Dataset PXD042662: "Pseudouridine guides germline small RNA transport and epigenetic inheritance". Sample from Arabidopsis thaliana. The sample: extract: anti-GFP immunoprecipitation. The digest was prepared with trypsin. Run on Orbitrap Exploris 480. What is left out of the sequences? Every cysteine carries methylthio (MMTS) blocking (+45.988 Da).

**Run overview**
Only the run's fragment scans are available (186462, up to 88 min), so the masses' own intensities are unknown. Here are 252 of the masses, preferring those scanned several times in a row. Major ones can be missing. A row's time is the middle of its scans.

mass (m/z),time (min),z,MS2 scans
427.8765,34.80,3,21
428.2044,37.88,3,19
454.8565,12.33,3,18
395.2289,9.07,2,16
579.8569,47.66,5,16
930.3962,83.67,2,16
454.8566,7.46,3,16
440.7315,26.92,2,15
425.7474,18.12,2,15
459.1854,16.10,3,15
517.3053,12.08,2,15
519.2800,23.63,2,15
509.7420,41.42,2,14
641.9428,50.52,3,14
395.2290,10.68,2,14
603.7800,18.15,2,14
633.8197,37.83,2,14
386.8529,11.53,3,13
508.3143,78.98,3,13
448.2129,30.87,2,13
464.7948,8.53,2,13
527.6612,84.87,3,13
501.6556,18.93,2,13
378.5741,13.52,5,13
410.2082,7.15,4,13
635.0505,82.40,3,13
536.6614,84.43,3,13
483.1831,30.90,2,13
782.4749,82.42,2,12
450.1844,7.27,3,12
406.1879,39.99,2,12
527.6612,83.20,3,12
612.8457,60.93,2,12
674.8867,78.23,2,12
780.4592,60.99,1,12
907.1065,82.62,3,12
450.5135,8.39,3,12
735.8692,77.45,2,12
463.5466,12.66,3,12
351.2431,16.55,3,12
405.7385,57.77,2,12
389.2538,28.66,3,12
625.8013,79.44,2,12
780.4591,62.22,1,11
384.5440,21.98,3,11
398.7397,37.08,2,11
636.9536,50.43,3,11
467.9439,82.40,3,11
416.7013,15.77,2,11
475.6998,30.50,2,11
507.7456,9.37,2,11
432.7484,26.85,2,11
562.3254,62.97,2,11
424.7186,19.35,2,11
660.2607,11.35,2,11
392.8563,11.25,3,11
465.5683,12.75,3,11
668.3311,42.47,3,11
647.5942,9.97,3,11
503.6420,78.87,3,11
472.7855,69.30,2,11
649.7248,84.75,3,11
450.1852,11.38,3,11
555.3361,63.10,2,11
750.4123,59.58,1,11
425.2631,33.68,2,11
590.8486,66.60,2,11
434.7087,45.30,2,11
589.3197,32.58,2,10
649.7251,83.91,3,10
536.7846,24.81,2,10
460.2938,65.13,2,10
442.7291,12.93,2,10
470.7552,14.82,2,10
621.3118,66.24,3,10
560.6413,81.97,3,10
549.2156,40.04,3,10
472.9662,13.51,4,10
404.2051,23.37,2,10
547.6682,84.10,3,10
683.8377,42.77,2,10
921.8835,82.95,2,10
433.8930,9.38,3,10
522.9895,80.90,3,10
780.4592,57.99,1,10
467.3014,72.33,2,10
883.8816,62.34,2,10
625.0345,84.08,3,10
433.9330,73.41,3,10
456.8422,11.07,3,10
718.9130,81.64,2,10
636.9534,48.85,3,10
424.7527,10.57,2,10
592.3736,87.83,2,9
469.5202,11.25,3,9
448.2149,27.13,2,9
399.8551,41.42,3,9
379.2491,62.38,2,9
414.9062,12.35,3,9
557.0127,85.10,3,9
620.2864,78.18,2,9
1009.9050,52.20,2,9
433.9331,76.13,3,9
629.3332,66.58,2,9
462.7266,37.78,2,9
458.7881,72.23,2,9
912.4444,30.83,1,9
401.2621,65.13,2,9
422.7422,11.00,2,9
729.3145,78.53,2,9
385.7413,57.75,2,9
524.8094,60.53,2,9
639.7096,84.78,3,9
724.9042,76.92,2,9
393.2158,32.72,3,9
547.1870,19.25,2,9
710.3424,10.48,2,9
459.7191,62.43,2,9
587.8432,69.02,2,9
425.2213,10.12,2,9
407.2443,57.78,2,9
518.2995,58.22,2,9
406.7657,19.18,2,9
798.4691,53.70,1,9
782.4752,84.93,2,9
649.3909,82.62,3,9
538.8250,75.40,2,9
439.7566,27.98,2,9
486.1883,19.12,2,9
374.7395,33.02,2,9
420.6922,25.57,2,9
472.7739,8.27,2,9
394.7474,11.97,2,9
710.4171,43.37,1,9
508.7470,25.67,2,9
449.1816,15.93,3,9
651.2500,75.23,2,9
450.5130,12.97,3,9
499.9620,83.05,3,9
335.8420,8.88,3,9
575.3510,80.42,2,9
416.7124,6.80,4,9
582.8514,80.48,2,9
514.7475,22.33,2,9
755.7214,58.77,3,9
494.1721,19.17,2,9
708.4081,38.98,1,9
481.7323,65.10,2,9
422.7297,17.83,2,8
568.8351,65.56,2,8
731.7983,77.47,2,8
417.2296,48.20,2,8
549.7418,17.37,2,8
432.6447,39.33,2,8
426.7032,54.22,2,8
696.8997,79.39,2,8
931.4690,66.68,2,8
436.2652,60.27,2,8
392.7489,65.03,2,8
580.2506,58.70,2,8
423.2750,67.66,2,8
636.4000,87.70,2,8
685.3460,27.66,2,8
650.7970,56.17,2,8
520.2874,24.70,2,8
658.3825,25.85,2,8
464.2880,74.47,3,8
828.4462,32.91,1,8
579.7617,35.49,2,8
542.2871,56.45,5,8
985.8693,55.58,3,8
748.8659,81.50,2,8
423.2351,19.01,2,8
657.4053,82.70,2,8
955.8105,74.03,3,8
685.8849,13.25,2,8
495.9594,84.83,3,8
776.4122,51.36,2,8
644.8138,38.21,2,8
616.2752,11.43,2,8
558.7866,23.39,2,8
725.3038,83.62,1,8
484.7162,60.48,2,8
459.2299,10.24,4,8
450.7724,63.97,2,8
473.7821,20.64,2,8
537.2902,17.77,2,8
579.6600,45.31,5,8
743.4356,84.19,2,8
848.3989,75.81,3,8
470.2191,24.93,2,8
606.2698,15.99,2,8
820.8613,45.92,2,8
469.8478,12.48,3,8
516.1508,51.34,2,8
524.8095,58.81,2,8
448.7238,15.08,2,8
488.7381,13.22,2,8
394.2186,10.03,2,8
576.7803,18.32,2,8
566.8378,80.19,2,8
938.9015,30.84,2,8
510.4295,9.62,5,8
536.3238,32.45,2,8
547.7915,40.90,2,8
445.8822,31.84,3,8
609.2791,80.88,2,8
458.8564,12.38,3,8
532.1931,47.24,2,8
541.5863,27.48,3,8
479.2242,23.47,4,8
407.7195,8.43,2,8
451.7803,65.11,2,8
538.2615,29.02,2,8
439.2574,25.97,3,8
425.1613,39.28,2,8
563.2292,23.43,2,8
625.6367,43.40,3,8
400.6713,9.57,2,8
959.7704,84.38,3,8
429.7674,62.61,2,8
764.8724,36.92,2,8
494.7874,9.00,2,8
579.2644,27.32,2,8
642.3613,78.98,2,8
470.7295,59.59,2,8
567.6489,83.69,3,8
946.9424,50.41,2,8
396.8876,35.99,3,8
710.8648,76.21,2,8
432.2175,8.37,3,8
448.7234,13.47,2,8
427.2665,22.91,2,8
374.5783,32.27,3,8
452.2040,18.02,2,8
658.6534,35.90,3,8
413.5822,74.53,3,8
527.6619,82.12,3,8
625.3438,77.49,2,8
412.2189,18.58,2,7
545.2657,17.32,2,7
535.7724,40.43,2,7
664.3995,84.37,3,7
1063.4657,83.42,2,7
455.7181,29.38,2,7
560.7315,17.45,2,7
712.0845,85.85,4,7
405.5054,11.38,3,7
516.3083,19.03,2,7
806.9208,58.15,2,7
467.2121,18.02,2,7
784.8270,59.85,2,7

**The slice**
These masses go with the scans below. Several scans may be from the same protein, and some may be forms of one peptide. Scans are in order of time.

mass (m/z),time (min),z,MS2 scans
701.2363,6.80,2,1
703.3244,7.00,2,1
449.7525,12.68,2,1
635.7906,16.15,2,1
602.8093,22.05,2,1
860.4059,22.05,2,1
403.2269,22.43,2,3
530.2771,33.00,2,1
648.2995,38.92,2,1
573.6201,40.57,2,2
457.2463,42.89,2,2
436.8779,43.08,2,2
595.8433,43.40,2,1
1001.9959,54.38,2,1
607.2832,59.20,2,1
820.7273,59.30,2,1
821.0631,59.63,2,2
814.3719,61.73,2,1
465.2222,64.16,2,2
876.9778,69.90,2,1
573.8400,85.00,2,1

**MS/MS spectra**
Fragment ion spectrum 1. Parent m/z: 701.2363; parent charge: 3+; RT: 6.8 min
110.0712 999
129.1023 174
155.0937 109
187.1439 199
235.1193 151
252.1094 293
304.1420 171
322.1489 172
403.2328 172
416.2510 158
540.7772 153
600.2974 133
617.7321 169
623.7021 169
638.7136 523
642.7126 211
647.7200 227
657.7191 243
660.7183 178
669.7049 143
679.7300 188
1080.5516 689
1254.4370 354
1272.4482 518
Annotation: no ion series assigned
Putative peptide: unidentified

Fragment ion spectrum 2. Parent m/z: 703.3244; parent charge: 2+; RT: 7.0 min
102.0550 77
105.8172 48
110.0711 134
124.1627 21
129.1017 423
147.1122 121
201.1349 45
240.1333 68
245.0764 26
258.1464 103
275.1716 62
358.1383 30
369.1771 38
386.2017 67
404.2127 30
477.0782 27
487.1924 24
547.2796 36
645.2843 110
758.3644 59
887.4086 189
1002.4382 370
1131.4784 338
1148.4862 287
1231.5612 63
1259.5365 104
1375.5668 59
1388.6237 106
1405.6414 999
Annotation: 147.1122 y1 | 275.1716 y2 | 404.2127 y3 | 1148.4862 y9 | 645.2843 b5 | 758.3644 b6 | 887.4086 b7 | 1002.4382 b8 | 1131.4784 b9 | 1259.5365 b10 | 129.1017 y1-H2O | 258.1464 y2-NH3 | 386.2017 y3-H2O | 1405.6414 prec | 245.0764 int ED | 102.0550 immonium E
Putative peptide: TREEELEDEQK, probability 0.99
Protein: DEAD-box ATP-dependent RNA helicase 42 (RH42, Q8H0U8)

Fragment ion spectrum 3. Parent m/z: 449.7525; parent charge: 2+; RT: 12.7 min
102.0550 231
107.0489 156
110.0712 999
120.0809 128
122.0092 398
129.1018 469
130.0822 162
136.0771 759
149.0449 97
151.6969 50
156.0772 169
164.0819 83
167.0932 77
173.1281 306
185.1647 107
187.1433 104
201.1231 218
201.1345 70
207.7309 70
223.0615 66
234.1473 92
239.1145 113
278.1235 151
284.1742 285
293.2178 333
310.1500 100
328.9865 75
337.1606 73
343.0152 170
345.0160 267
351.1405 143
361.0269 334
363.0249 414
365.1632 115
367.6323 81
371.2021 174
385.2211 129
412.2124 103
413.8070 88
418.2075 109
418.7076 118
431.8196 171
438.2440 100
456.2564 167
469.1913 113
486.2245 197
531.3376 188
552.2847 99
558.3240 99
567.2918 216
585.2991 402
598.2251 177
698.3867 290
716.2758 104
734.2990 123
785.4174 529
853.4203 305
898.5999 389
Annotation: 234.1473 y2 | 371.2021 y3 | 486.2245 y4 | 585.2991 y5 | 698.3867 y6 | 785.4174 y7 | 201.1231 b2 | 129.1018 y1-H2O | 567.2918 y5-H2O | 173.1281 a2 | 110.0712 immonium H
Putative peptide: LSLVDHSK, probability 0.99
Protein: DEAD-box ATP-dependent RNA helicase 42 (RH42, Q8H0U8) (or a close relative)

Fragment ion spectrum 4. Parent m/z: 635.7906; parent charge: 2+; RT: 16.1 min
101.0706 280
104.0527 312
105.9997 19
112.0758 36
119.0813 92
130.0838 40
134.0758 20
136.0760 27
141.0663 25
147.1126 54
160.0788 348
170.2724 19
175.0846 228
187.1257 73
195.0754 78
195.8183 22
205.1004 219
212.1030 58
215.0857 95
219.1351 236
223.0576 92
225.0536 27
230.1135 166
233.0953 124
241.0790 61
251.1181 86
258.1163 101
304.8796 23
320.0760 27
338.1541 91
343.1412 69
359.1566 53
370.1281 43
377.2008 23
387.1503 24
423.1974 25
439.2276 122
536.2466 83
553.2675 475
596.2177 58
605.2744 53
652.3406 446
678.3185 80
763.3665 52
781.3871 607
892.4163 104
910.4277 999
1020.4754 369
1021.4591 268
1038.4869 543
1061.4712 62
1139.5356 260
Annotation: 439.2276 y3 | 553.2675 y4 | 652.3406 y5 | 781.3871 y6 | 910.4277 y7 | 1038.4869 y8 | 1139.5356 y9 | 233.0953 b2 | 536.2466 y4-NH3 | 763.3665 y6-H2O | 892.4163 y7-H2O | 1020.4754 y8-H2O | 1021.4591 y8-NH3 | 215.0857 b2-H2O | 343.1412 b3-H2O | 205.1004 a2 | 212.1030 int TQ-H2O | 230.1135 int TQ | 359.1566 int TQE | 387.1503 int QEE | 101.0706 immonium Q | 104.0527 immonium M | 136.0760 immonium Y
Putative peptide: MTQEEVNTYR, probability 0.99
Protein: DEAD-box ATP-dependent RNA helicase 42 (RH42, Q8H0U8)

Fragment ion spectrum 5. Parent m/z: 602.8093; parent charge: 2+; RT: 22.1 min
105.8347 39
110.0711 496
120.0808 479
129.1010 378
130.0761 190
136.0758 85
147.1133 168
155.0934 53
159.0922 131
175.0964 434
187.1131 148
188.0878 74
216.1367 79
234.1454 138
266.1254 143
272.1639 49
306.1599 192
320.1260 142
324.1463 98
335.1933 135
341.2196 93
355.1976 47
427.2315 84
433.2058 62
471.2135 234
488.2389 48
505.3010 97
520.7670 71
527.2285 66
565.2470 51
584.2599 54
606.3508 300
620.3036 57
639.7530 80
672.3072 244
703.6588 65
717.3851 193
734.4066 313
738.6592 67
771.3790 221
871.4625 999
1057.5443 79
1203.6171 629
Annotation: 147.1133 y1 | 234.1454 y2 | 335.1933 y3 | 505.3010 y5 | 606.3508 y6 | 734.4066 y7 | 871.4625 y8 | 1057.5443 y9 | 471.2135 b3 | 129.1010 y1-H2O | 216.1367 y2-H2O | 717.3851 y7-NH3 | 427.2315 y8-H2O++ | 520.7670 y9-NH3++ | 306.1599 a2 | 266.1254 int HQ | 324.1463 int WH | 110.0711 immonium H | 120.0808 immonium F | 159.0922 immonium W
Putative peptide: FWHQTGLTSK, probability 0.99
Protein: DEAD-box ATP-dependent RNA helicase 42 (RH42, Q8H0U8) (or a close relative)

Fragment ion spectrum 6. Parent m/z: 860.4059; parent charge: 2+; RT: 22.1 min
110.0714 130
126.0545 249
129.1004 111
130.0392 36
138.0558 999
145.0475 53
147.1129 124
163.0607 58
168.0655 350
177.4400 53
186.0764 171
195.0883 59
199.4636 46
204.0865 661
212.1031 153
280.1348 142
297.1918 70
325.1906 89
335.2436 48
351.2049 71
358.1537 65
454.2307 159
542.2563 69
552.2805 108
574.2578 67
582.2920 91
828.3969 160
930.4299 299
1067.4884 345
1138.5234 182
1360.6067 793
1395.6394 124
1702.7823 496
Annotation: 147.1129 y1 | 351.2049 y3 | 552.2805 y6 | 930.4299 y10 | 1067.4884 y11 | 1138.5234 y12 | 1395.6394 y14 | 212.1031 b2 | 325.1906 b3 | 454.2307 b4 | 582.2920 b5 | 297.1918 a3 | 110.0714 immonium H
Putative peptide: [+26.0157]-QGIEQAHGTGYGGSGFK, probability 0.90
Protein: DEAD-box ATP-dependent RNA helicase 42 (RH42, Q8H0U8) (or a close relative)

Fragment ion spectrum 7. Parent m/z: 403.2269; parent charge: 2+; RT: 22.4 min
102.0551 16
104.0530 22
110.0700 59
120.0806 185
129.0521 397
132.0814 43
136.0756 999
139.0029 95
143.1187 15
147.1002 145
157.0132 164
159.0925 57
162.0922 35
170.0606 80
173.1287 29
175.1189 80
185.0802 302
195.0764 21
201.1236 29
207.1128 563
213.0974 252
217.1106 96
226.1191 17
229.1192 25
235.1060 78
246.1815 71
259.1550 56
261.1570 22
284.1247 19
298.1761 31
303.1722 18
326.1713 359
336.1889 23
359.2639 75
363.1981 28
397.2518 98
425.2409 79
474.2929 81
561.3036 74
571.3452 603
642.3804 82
Annotation: 246.1815 y2 | 359.2639 y3 | 474.2929 y4 | 571.3452 y5 | 642.3804 y6 | 235.1060 b2 | 207.1128 a2 | 201.1236 int DL-CO | 229.1192 int DL | 284.1247 int APD | 326.1713 int PDL | 425.2409 int PDLV | 136.0756 immonium Y
Putative peptide: YAPDLVK, probability 0.98
Protein: DEAD-box ATP-dependent RNA helicase 42 (RH42, Q8H0U8) (or a close relative)

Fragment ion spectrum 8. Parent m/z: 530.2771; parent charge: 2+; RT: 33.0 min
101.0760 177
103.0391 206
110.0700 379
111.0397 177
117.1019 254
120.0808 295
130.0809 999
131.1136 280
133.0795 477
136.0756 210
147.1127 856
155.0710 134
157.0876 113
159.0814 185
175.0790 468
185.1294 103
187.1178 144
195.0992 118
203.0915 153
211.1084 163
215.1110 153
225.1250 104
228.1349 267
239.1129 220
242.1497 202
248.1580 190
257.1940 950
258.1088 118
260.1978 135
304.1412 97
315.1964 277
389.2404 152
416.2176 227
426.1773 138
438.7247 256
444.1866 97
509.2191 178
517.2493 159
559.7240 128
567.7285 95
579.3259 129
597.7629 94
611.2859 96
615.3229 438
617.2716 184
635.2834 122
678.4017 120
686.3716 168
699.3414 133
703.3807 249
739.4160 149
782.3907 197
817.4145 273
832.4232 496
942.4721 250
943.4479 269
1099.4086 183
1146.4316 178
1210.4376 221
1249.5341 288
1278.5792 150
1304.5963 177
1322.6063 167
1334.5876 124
Annotation: 147.1127 y1 | 260.1978 y2 | 389.2404 y3 | 703.3807 y5 | 832.4232 y6 | 228.1349 b2 | 942.4721 y7-H2O | 943.4479 y7-NH3 | 211.1084 b2-NH3
Putative peptide: VQEWQELK, probability 0.98
Protein: DEAD-box ATP-dependent RNA helicase 42 (RH42, Q8H0U8) (or a close relative)

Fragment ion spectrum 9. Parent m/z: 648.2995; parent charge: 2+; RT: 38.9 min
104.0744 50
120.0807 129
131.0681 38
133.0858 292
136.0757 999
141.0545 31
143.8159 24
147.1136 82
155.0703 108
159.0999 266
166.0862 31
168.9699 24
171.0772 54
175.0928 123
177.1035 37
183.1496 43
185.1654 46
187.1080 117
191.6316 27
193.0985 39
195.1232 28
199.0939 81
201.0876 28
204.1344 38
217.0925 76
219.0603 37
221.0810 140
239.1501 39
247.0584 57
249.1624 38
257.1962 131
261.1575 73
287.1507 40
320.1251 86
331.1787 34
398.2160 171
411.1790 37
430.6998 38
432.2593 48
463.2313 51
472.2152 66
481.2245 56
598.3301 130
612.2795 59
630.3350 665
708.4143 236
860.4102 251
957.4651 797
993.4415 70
Annotation: 147.1136 y1 | 204.1344 y2 | 261.1575 y3 | 398.2160 y4 | 598.3301 y6 | 860.4102 y8 | 957.4651 y9 | 187.1080 y2-NH3 | 320.1251 b3-H2O | 219.0603 int PC-CO | 247.0584 int PC | 136.0757 immonium Y
Putative peptide: SSYPCLSLHGGK with an M+1 precursor, probability 0.99
Protein: DEAD-box ATP-dependent RNA helicase 42 (RH42, Q8H0U8)

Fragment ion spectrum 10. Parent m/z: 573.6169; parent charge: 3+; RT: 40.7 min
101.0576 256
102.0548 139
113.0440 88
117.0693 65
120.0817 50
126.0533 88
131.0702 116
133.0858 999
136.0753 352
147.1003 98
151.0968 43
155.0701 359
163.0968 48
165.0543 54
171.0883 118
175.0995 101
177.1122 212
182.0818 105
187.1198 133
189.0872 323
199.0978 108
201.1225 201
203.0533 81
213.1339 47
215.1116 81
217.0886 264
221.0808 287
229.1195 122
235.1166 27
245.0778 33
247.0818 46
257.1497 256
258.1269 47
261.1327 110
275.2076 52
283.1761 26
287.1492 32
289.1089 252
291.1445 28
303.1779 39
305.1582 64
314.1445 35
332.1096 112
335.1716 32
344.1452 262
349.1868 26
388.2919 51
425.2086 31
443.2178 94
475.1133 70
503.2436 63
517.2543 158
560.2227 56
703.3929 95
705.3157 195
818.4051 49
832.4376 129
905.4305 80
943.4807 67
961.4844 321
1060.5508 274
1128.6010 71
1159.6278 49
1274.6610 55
Annotation: 275.2076 y2 | 388.2919 y3 | 703.3929 y6 | 832.4376 y7 | 961.4844 y8 | 1060.5508 y9 | 1159.6278 y10 | 1274.6610 y11 | 332.1096 b3 | 560.2227 b5 | 943.4807 y8-H2O | 189.0872 a2 | 102.0548 immonium E
Putative peptide: SEDLDVVEEEADLKK, probability 0.99
Protein: DEAD-box ATP-dependent RNA helicase 42 (RH42, Q8H0U8)

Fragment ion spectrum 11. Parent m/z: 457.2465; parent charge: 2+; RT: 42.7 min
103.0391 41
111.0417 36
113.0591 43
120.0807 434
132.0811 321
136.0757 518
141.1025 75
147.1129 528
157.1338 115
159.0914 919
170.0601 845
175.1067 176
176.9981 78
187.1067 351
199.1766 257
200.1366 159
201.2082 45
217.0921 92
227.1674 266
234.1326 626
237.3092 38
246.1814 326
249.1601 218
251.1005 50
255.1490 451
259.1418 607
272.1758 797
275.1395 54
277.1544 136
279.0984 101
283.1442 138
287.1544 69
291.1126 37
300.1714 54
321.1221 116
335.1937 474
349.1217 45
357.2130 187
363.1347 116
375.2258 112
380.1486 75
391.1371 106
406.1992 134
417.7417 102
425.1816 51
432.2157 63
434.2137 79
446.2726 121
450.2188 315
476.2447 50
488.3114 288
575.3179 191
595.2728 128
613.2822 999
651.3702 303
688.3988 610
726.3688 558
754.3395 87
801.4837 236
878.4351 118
Annotation: 147.1129 y1 | 246.1814 y2 | 375.2258 y3 | 488.3114 y4 | 651.3702 y5 | 425.1816 b3 | 357.2130 y3-H2O | 120.0807 immonium F | 136.0757 immonium Y
Putative peptide: NFYIEVK with an M+1 precursor, probability 0.95
Protein: DEAD-box ATP-dependent RNA helicase 42 (RH42, Q8H0U8) (or a close relative)

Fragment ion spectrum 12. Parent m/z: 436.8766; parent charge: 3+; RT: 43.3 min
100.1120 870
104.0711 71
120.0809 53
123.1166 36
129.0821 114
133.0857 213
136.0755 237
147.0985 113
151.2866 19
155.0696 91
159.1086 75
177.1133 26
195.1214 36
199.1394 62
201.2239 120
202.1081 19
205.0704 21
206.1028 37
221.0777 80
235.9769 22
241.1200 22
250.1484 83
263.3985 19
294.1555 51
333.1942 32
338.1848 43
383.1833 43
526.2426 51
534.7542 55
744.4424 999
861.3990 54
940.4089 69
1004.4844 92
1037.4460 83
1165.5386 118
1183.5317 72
Annotation: no ion series assigned
Putative peptide: none found

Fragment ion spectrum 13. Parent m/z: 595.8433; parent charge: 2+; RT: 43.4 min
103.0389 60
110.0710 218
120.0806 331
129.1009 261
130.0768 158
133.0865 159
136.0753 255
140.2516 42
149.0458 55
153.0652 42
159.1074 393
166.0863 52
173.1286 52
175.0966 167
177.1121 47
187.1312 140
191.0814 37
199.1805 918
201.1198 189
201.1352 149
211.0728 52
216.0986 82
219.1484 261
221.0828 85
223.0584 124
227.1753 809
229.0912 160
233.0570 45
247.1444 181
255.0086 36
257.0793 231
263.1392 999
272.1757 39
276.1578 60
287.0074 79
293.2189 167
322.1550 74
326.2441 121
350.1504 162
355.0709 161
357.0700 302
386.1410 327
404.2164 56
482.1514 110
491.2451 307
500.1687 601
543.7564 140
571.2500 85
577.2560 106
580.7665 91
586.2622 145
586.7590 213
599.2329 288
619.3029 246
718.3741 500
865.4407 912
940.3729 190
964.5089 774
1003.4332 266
Annotation: 276.1578 y2 | 404.2164 y3 | 491.2451 y4 | 619.3029 y5 | 718.3741 y6 | 865.4407 y7 | 964.5089 y8 | 227.1753 b2 | 326.2441 b3 | 129.1009 y1-H2O | 199.1805 a2 | 120.0806 immonium F
Putative peptide: ILVFVQSQEK, probability 0.99
Protein: DEAD-box ATP-dependent RNA helicase 42 (RH42, Q8H0U8)

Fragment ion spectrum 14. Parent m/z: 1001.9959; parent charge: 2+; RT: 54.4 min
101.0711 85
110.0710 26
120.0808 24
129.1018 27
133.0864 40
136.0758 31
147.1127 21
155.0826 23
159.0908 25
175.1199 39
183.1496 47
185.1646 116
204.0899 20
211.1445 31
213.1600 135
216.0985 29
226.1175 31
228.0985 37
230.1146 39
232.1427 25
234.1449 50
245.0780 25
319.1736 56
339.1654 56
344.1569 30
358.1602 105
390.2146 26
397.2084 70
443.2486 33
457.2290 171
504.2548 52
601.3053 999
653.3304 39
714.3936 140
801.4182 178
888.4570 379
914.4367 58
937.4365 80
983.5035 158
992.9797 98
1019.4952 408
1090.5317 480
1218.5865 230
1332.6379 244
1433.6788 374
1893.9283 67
Annotation: 175.1199 y1 | 232.1427 y2 | 319.1736 y3 | 390.2146 y4 | 504.2548 y6 | 601.3053 y7 | 714.3936 y8 | 801.4182 y9 | 888.4570 y10 | 1019.4952 y11 | 1090.5317 y12 | 1218.5865 y13 | 1332.6379 y14 | 1433.6788 y15 | 213.1600 b2 | 457.2290 b4 | 185.1646 a2 | 992.9797 prec-H2O++ | 155.0826 int PG | 183.1496 int LP-CO | 211.1445 int LP | 216.0985 int TN | 245.0780 int ED | 344.1569 int TNQ | 358.1602 int LED | 101.0711 immonium Q
Putative peptide: VLEDITNQAMSSLPGGASGR, probability 0.99
Protein: DEAD-box ATP-dependent RNA helicase 42 (RH42, Q8H0U8)

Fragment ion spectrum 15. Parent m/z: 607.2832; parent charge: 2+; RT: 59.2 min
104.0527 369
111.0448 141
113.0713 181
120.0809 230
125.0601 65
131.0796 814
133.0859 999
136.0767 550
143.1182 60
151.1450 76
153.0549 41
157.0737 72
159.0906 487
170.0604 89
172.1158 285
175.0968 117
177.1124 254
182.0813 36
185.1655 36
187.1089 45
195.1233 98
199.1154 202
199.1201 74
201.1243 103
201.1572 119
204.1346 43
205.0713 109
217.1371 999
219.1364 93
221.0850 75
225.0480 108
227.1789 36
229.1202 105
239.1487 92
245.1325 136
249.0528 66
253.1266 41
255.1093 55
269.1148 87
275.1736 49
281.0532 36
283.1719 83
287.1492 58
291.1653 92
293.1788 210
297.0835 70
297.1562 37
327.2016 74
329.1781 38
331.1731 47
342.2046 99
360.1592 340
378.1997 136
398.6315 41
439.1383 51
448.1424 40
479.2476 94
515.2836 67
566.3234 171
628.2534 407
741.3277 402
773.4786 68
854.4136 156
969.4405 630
Annotation: 204.1346 y2 | 291.1653 y3 | 378.1997 y4 | 479.2476 y5 | 741.3277 y7 | 854.4136 y8 | 969.4405 y9 | 245.1325 b2 | 360.1592 b3 | 187.1089 y2-NH3 | 217.1371 a2 | 342.2046 int IDI | 104.0527 immonium M
Putative peptide: MIDILCTSSGK, probability 0.99
Protein: DEAD-box ATP-dependent RNA helicase 42 (RH42, Q8H0U8) (or a close relative)

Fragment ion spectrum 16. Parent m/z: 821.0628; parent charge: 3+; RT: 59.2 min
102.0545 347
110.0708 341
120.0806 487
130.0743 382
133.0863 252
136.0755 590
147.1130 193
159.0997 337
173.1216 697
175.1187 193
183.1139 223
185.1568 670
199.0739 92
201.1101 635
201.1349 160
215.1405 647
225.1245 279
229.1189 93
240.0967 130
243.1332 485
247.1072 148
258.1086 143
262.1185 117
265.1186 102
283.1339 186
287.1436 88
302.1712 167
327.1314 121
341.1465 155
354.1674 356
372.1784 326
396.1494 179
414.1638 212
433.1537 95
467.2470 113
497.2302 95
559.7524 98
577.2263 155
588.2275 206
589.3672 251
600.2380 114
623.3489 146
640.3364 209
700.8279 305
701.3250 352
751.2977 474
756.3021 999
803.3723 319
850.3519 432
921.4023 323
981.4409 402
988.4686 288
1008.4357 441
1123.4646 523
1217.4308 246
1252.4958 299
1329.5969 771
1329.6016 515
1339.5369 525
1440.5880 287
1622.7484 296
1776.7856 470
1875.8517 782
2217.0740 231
Annotation: 175.1187 y1 | 981.4409 y7 | 559.7524 y8++ | 1329.5969 y10 | 700.8279 y11++ | 1776.7856 y14 | 1875.8517 y15 | 2217.0740 y18 | 243.1332 b2 | 372.1784 b3 | 225.1245 b2-H2O | 354.1674 b3-H2O | 467.2470 b4-H2O | 102.0545 a1 | 215.1405 a2 | 756.3021 int PNHYED | 110.0708 immonium H | 120.0806 immonium F | 136.0755 immonium Y | 701.3250 y11++ M+1
Putative peptide: ELELVVNFDAPNHYEDYVHR with an M+2 precursor, probability 0.90
Protein: DEAD-box ATP-dependent RNA helicase 42 (RH42, Q8H0U8) (or a close relative)

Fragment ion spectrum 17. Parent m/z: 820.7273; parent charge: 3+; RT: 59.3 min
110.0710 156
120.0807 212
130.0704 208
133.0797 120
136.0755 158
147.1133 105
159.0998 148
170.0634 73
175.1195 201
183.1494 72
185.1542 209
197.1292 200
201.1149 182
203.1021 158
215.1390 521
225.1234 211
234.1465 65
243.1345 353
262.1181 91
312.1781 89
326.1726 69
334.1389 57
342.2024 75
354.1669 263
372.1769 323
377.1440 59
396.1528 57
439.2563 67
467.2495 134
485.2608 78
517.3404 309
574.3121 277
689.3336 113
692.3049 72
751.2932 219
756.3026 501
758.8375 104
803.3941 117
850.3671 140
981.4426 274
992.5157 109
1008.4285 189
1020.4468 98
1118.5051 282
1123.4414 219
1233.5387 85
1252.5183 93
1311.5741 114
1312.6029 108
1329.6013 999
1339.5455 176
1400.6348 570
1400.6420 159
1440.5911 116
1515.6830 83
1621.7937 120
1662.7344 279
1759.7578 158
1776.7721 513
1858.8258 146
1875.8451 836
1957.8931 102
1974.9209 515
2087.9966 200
Annotation: 175.1195 y1 | 312.1781 y2 | 574.3121 y4 | 689.3336 y5 | 981.4426 y7 | 1118.5051 y8 | 1329.6013 y10 | 1400.6348 y11 | 1662.7344 y13 | 1776.7721 y14 | 1875.8451 y15 | 1974.9209 y16 | 2087.9966 y17 | 243.1345 b2 | 372.1769 b3 | 485.2608 b4 | 692.3049 y11-NH3++ | 1759.7578 y14-NH3 | 1858.8258 y15-NH3 | 1957.8931 y16-NH3 | 225.1234 b2-H2O | 354.1669 b3-H2O | 467.2495 b4-H2O | 215.1390 a2 | 262.1181 int NF | 334.1389 int FDA | 342.2024 int ELV | 377.1440 int NFD | 110.0710 immonium H | 120.0807 immonium F | 136.0755 immonium Y
Putative peptide: ELELVVNFDAPNHYEDYVHR with an M+1 precursor, probability 0.99
Protein: DEAD-box ATP-dependent RNA helicase 42 (RH42, Q8H0U8) (or a close relative)

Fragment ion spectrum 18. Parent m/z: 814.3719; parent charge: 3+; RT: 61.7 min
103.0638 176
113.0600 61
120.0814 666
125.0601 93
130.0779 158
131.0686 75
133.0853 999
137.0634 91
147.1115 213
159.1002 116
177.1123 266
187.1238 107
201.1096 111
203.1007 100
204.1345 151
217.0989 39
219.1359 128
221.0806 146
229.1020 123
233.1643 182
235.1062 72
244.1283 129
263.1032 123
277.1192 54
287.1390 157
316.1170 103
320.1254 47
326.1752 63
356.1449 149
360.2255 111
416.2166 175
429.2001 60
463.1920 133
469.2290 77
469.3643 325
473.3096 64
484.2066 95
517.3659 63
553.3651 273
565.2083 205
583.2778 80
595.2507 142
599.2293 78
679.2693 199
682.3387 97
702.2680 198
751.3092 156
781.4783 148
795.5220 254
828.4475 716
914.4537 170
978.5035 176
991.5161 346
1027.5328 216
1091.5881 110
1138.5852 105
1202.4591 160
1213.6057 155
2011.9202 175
Annotation: 147.1115 y1 | 204.1345 y2 | 416.2166 y4 | 565.2083 y5 | 702.2680 y6 | 1213.6057 y11 | 2011.9202 y18 | 429.2001 b4
Putative peptide: IAEDPEEQDAESVLVLHCPDGK with an M+1 precursor, probability 0.90
Protein: Eukaryotic translation initiation factor 3 subunit I (TIF3I1, Q38884)

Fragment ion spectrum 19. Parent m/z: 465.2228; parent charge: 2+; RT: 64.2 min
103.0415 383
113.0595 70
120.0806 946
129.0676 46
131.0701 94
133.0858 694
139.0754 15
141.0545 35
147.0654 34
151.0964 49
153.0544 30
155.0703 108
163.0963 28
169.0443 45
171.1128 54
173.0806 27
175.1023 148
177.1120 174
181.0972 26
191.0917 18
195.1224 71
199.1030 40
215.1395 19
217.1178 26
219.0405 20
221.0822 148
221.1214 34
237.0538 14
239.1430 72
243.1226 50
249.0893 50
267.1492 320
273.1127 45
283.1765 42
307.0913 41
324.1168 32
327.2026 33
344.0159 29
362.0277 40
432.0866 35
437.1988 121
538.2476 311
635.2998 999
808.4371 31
Annotation: 324.1168 y2 | 437.1988 y3 | 538.2476 y4 | 635.2998 y5 | 307.0913 y2-NH3 | 267.1492 a2 | 215.1395 int TL | 120.0806 immonium F
Putative peptide: FFPTLCR, probability 0.95
Protein: Defensin-like protein 197 (ATTI6, O22869)

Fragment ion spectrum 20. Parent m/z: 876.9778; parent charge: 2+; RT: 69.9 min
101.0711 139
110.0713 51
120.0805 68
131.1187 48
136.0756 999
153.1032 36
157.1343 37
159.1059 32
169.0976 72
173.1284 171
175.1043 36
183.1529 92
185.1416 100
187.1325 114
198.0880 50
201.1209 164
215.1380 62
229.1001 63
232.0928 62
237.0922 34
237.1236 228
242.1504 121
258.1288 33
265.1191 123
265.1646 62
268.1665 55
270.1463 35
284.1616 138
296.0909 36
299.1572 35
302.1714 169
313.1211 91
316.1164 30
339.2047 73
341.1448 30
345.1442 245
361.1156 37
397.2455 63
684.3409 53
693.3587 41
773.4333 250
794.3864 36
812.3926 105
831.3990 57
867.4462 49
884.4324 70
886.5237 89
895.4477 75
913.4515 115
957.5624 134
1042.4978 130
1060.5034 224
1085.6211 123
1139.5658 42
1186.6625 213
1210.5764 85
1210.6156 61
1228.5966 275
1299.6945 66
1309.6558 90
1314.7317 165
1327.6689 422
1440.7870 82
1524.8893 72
Annotation: 773.4333 y7 | 886.5237 y8 | 957.5624 y9 | 1085.6211 y10 | 1186.6625 y11 | 1314.7317 y12 | 229.1001 b2 | 867.4462 b8 | 101.0711 immonium Q
Putative peptide: PMPIQTQALPIIMSGR, probability 0.90
Protein: DEAD-box ATP-dependent RNA helicase 42 (RH42, Q8H0U8)

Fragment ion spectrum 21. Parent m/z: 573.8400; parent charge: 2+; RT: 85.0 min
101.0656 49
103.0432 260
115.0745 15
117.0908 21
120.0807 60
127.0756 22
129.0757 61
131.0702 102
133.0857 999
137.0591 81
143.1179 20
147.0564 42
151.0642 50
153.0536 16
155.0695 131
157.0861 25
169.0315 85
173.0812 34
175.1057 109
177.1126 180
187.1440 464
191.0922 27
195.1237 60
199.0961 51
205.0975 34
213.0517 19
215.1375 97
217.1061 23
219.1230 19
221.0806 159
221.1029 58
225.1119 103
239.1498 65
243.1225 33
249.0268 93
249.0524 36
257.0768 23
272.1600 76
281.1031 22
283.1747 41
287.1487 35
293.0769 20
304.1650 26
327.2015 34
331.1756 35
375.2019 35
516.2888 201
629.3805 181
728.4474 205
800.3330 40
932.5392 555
Annotation: 516.2888 y4 | 629.3805 y5 | 932.5392 y8 | 215.1375 b2 | 272.1600 b3 | 728.4474 b7 | 187.1440 a2 | 304.1650 int GFV | 120.0807 immonium F
Putative peptide: TLGFVLPMLR, probability 0.99
Protein: DEAD-box ATP-dependent RNA helicase 42 (RH42, Q8H0U8) (or a close relative)

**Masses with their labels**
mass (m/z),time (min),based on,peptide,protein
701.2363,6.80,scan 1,unknown,-
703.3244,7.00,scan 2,TREEELEDEQK,RH42
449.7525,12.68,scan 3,LSLVDHSK,RH42 (or a close relative)
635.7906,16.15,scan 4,MTQEEVNTYR,RH42
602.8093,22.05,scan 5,FWHQTGLTSK,RH42 (or a close relative)
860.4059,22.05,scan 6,[+26.0157]-QGIEQAHGTGYGGSGFK,RH42 (or a close relative)
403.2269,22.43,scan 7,YAPDLVK,RH42 (or a close relative)
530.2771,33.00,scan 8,VQEWQELK,RH42 (or a close relative)
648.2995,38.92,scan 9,SSYPCLSLHGGK with an M+1 precursor,RH42
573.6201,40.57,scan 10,SEDLDVVEEEADLKK,RH42
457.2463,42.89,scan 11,NFYIEVK with an M+1 precursor,RH42 (or a close relative)
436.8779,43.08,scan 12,unknown,-
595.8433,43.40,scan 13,ILVFVQSQEK,RH42
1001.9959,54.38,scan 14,VLEDITNQAMSSLPGGASGR,RH42
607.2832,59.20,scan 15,MIDILCTSSGK,RH42 (or a close relative)
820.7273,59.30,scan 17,ELELVVNFDAPNHYEDYVHR with an M+1 precursor,RH42 (or a close relative)
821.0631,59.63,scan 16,ELELVVNFDAPNHYEDYVHR with an M+2 precursor,RH42 (or a close relative)
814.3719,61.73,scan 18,IAEDPEEQDAESVLVLHCPDGK with an M+1 precursor,TIF3I1
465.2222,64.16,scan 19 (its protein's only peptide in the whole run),FFPTLCR,ATTI6 (rests on one peptide)
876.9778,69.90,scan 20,PMPIQTQALPIIMSGR,RH42
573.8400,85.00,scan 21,TLGFVLPMLR,RH42 (or a close relative)

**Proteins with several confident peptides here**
- Scans 2, 3, 4, 5, 6, 7, 8, 9, 10, 11, 13, 14, 15, 16, 17, 20 and 21: 16 peptides of DEAD-box ATP-dependent RNA helicase 42 (RH42, Q8H0U8). These scans cover residues 10-24, 263-273, 286-293, 476-483, 492-498, 503-512, 530-539, 552-567, 580-589, 663-673, 779-788, 799-810, 844-863, 887-893, 919-935 and 1143-1162 of its 1166 residues. 9 of the peptides could also come from a close relative.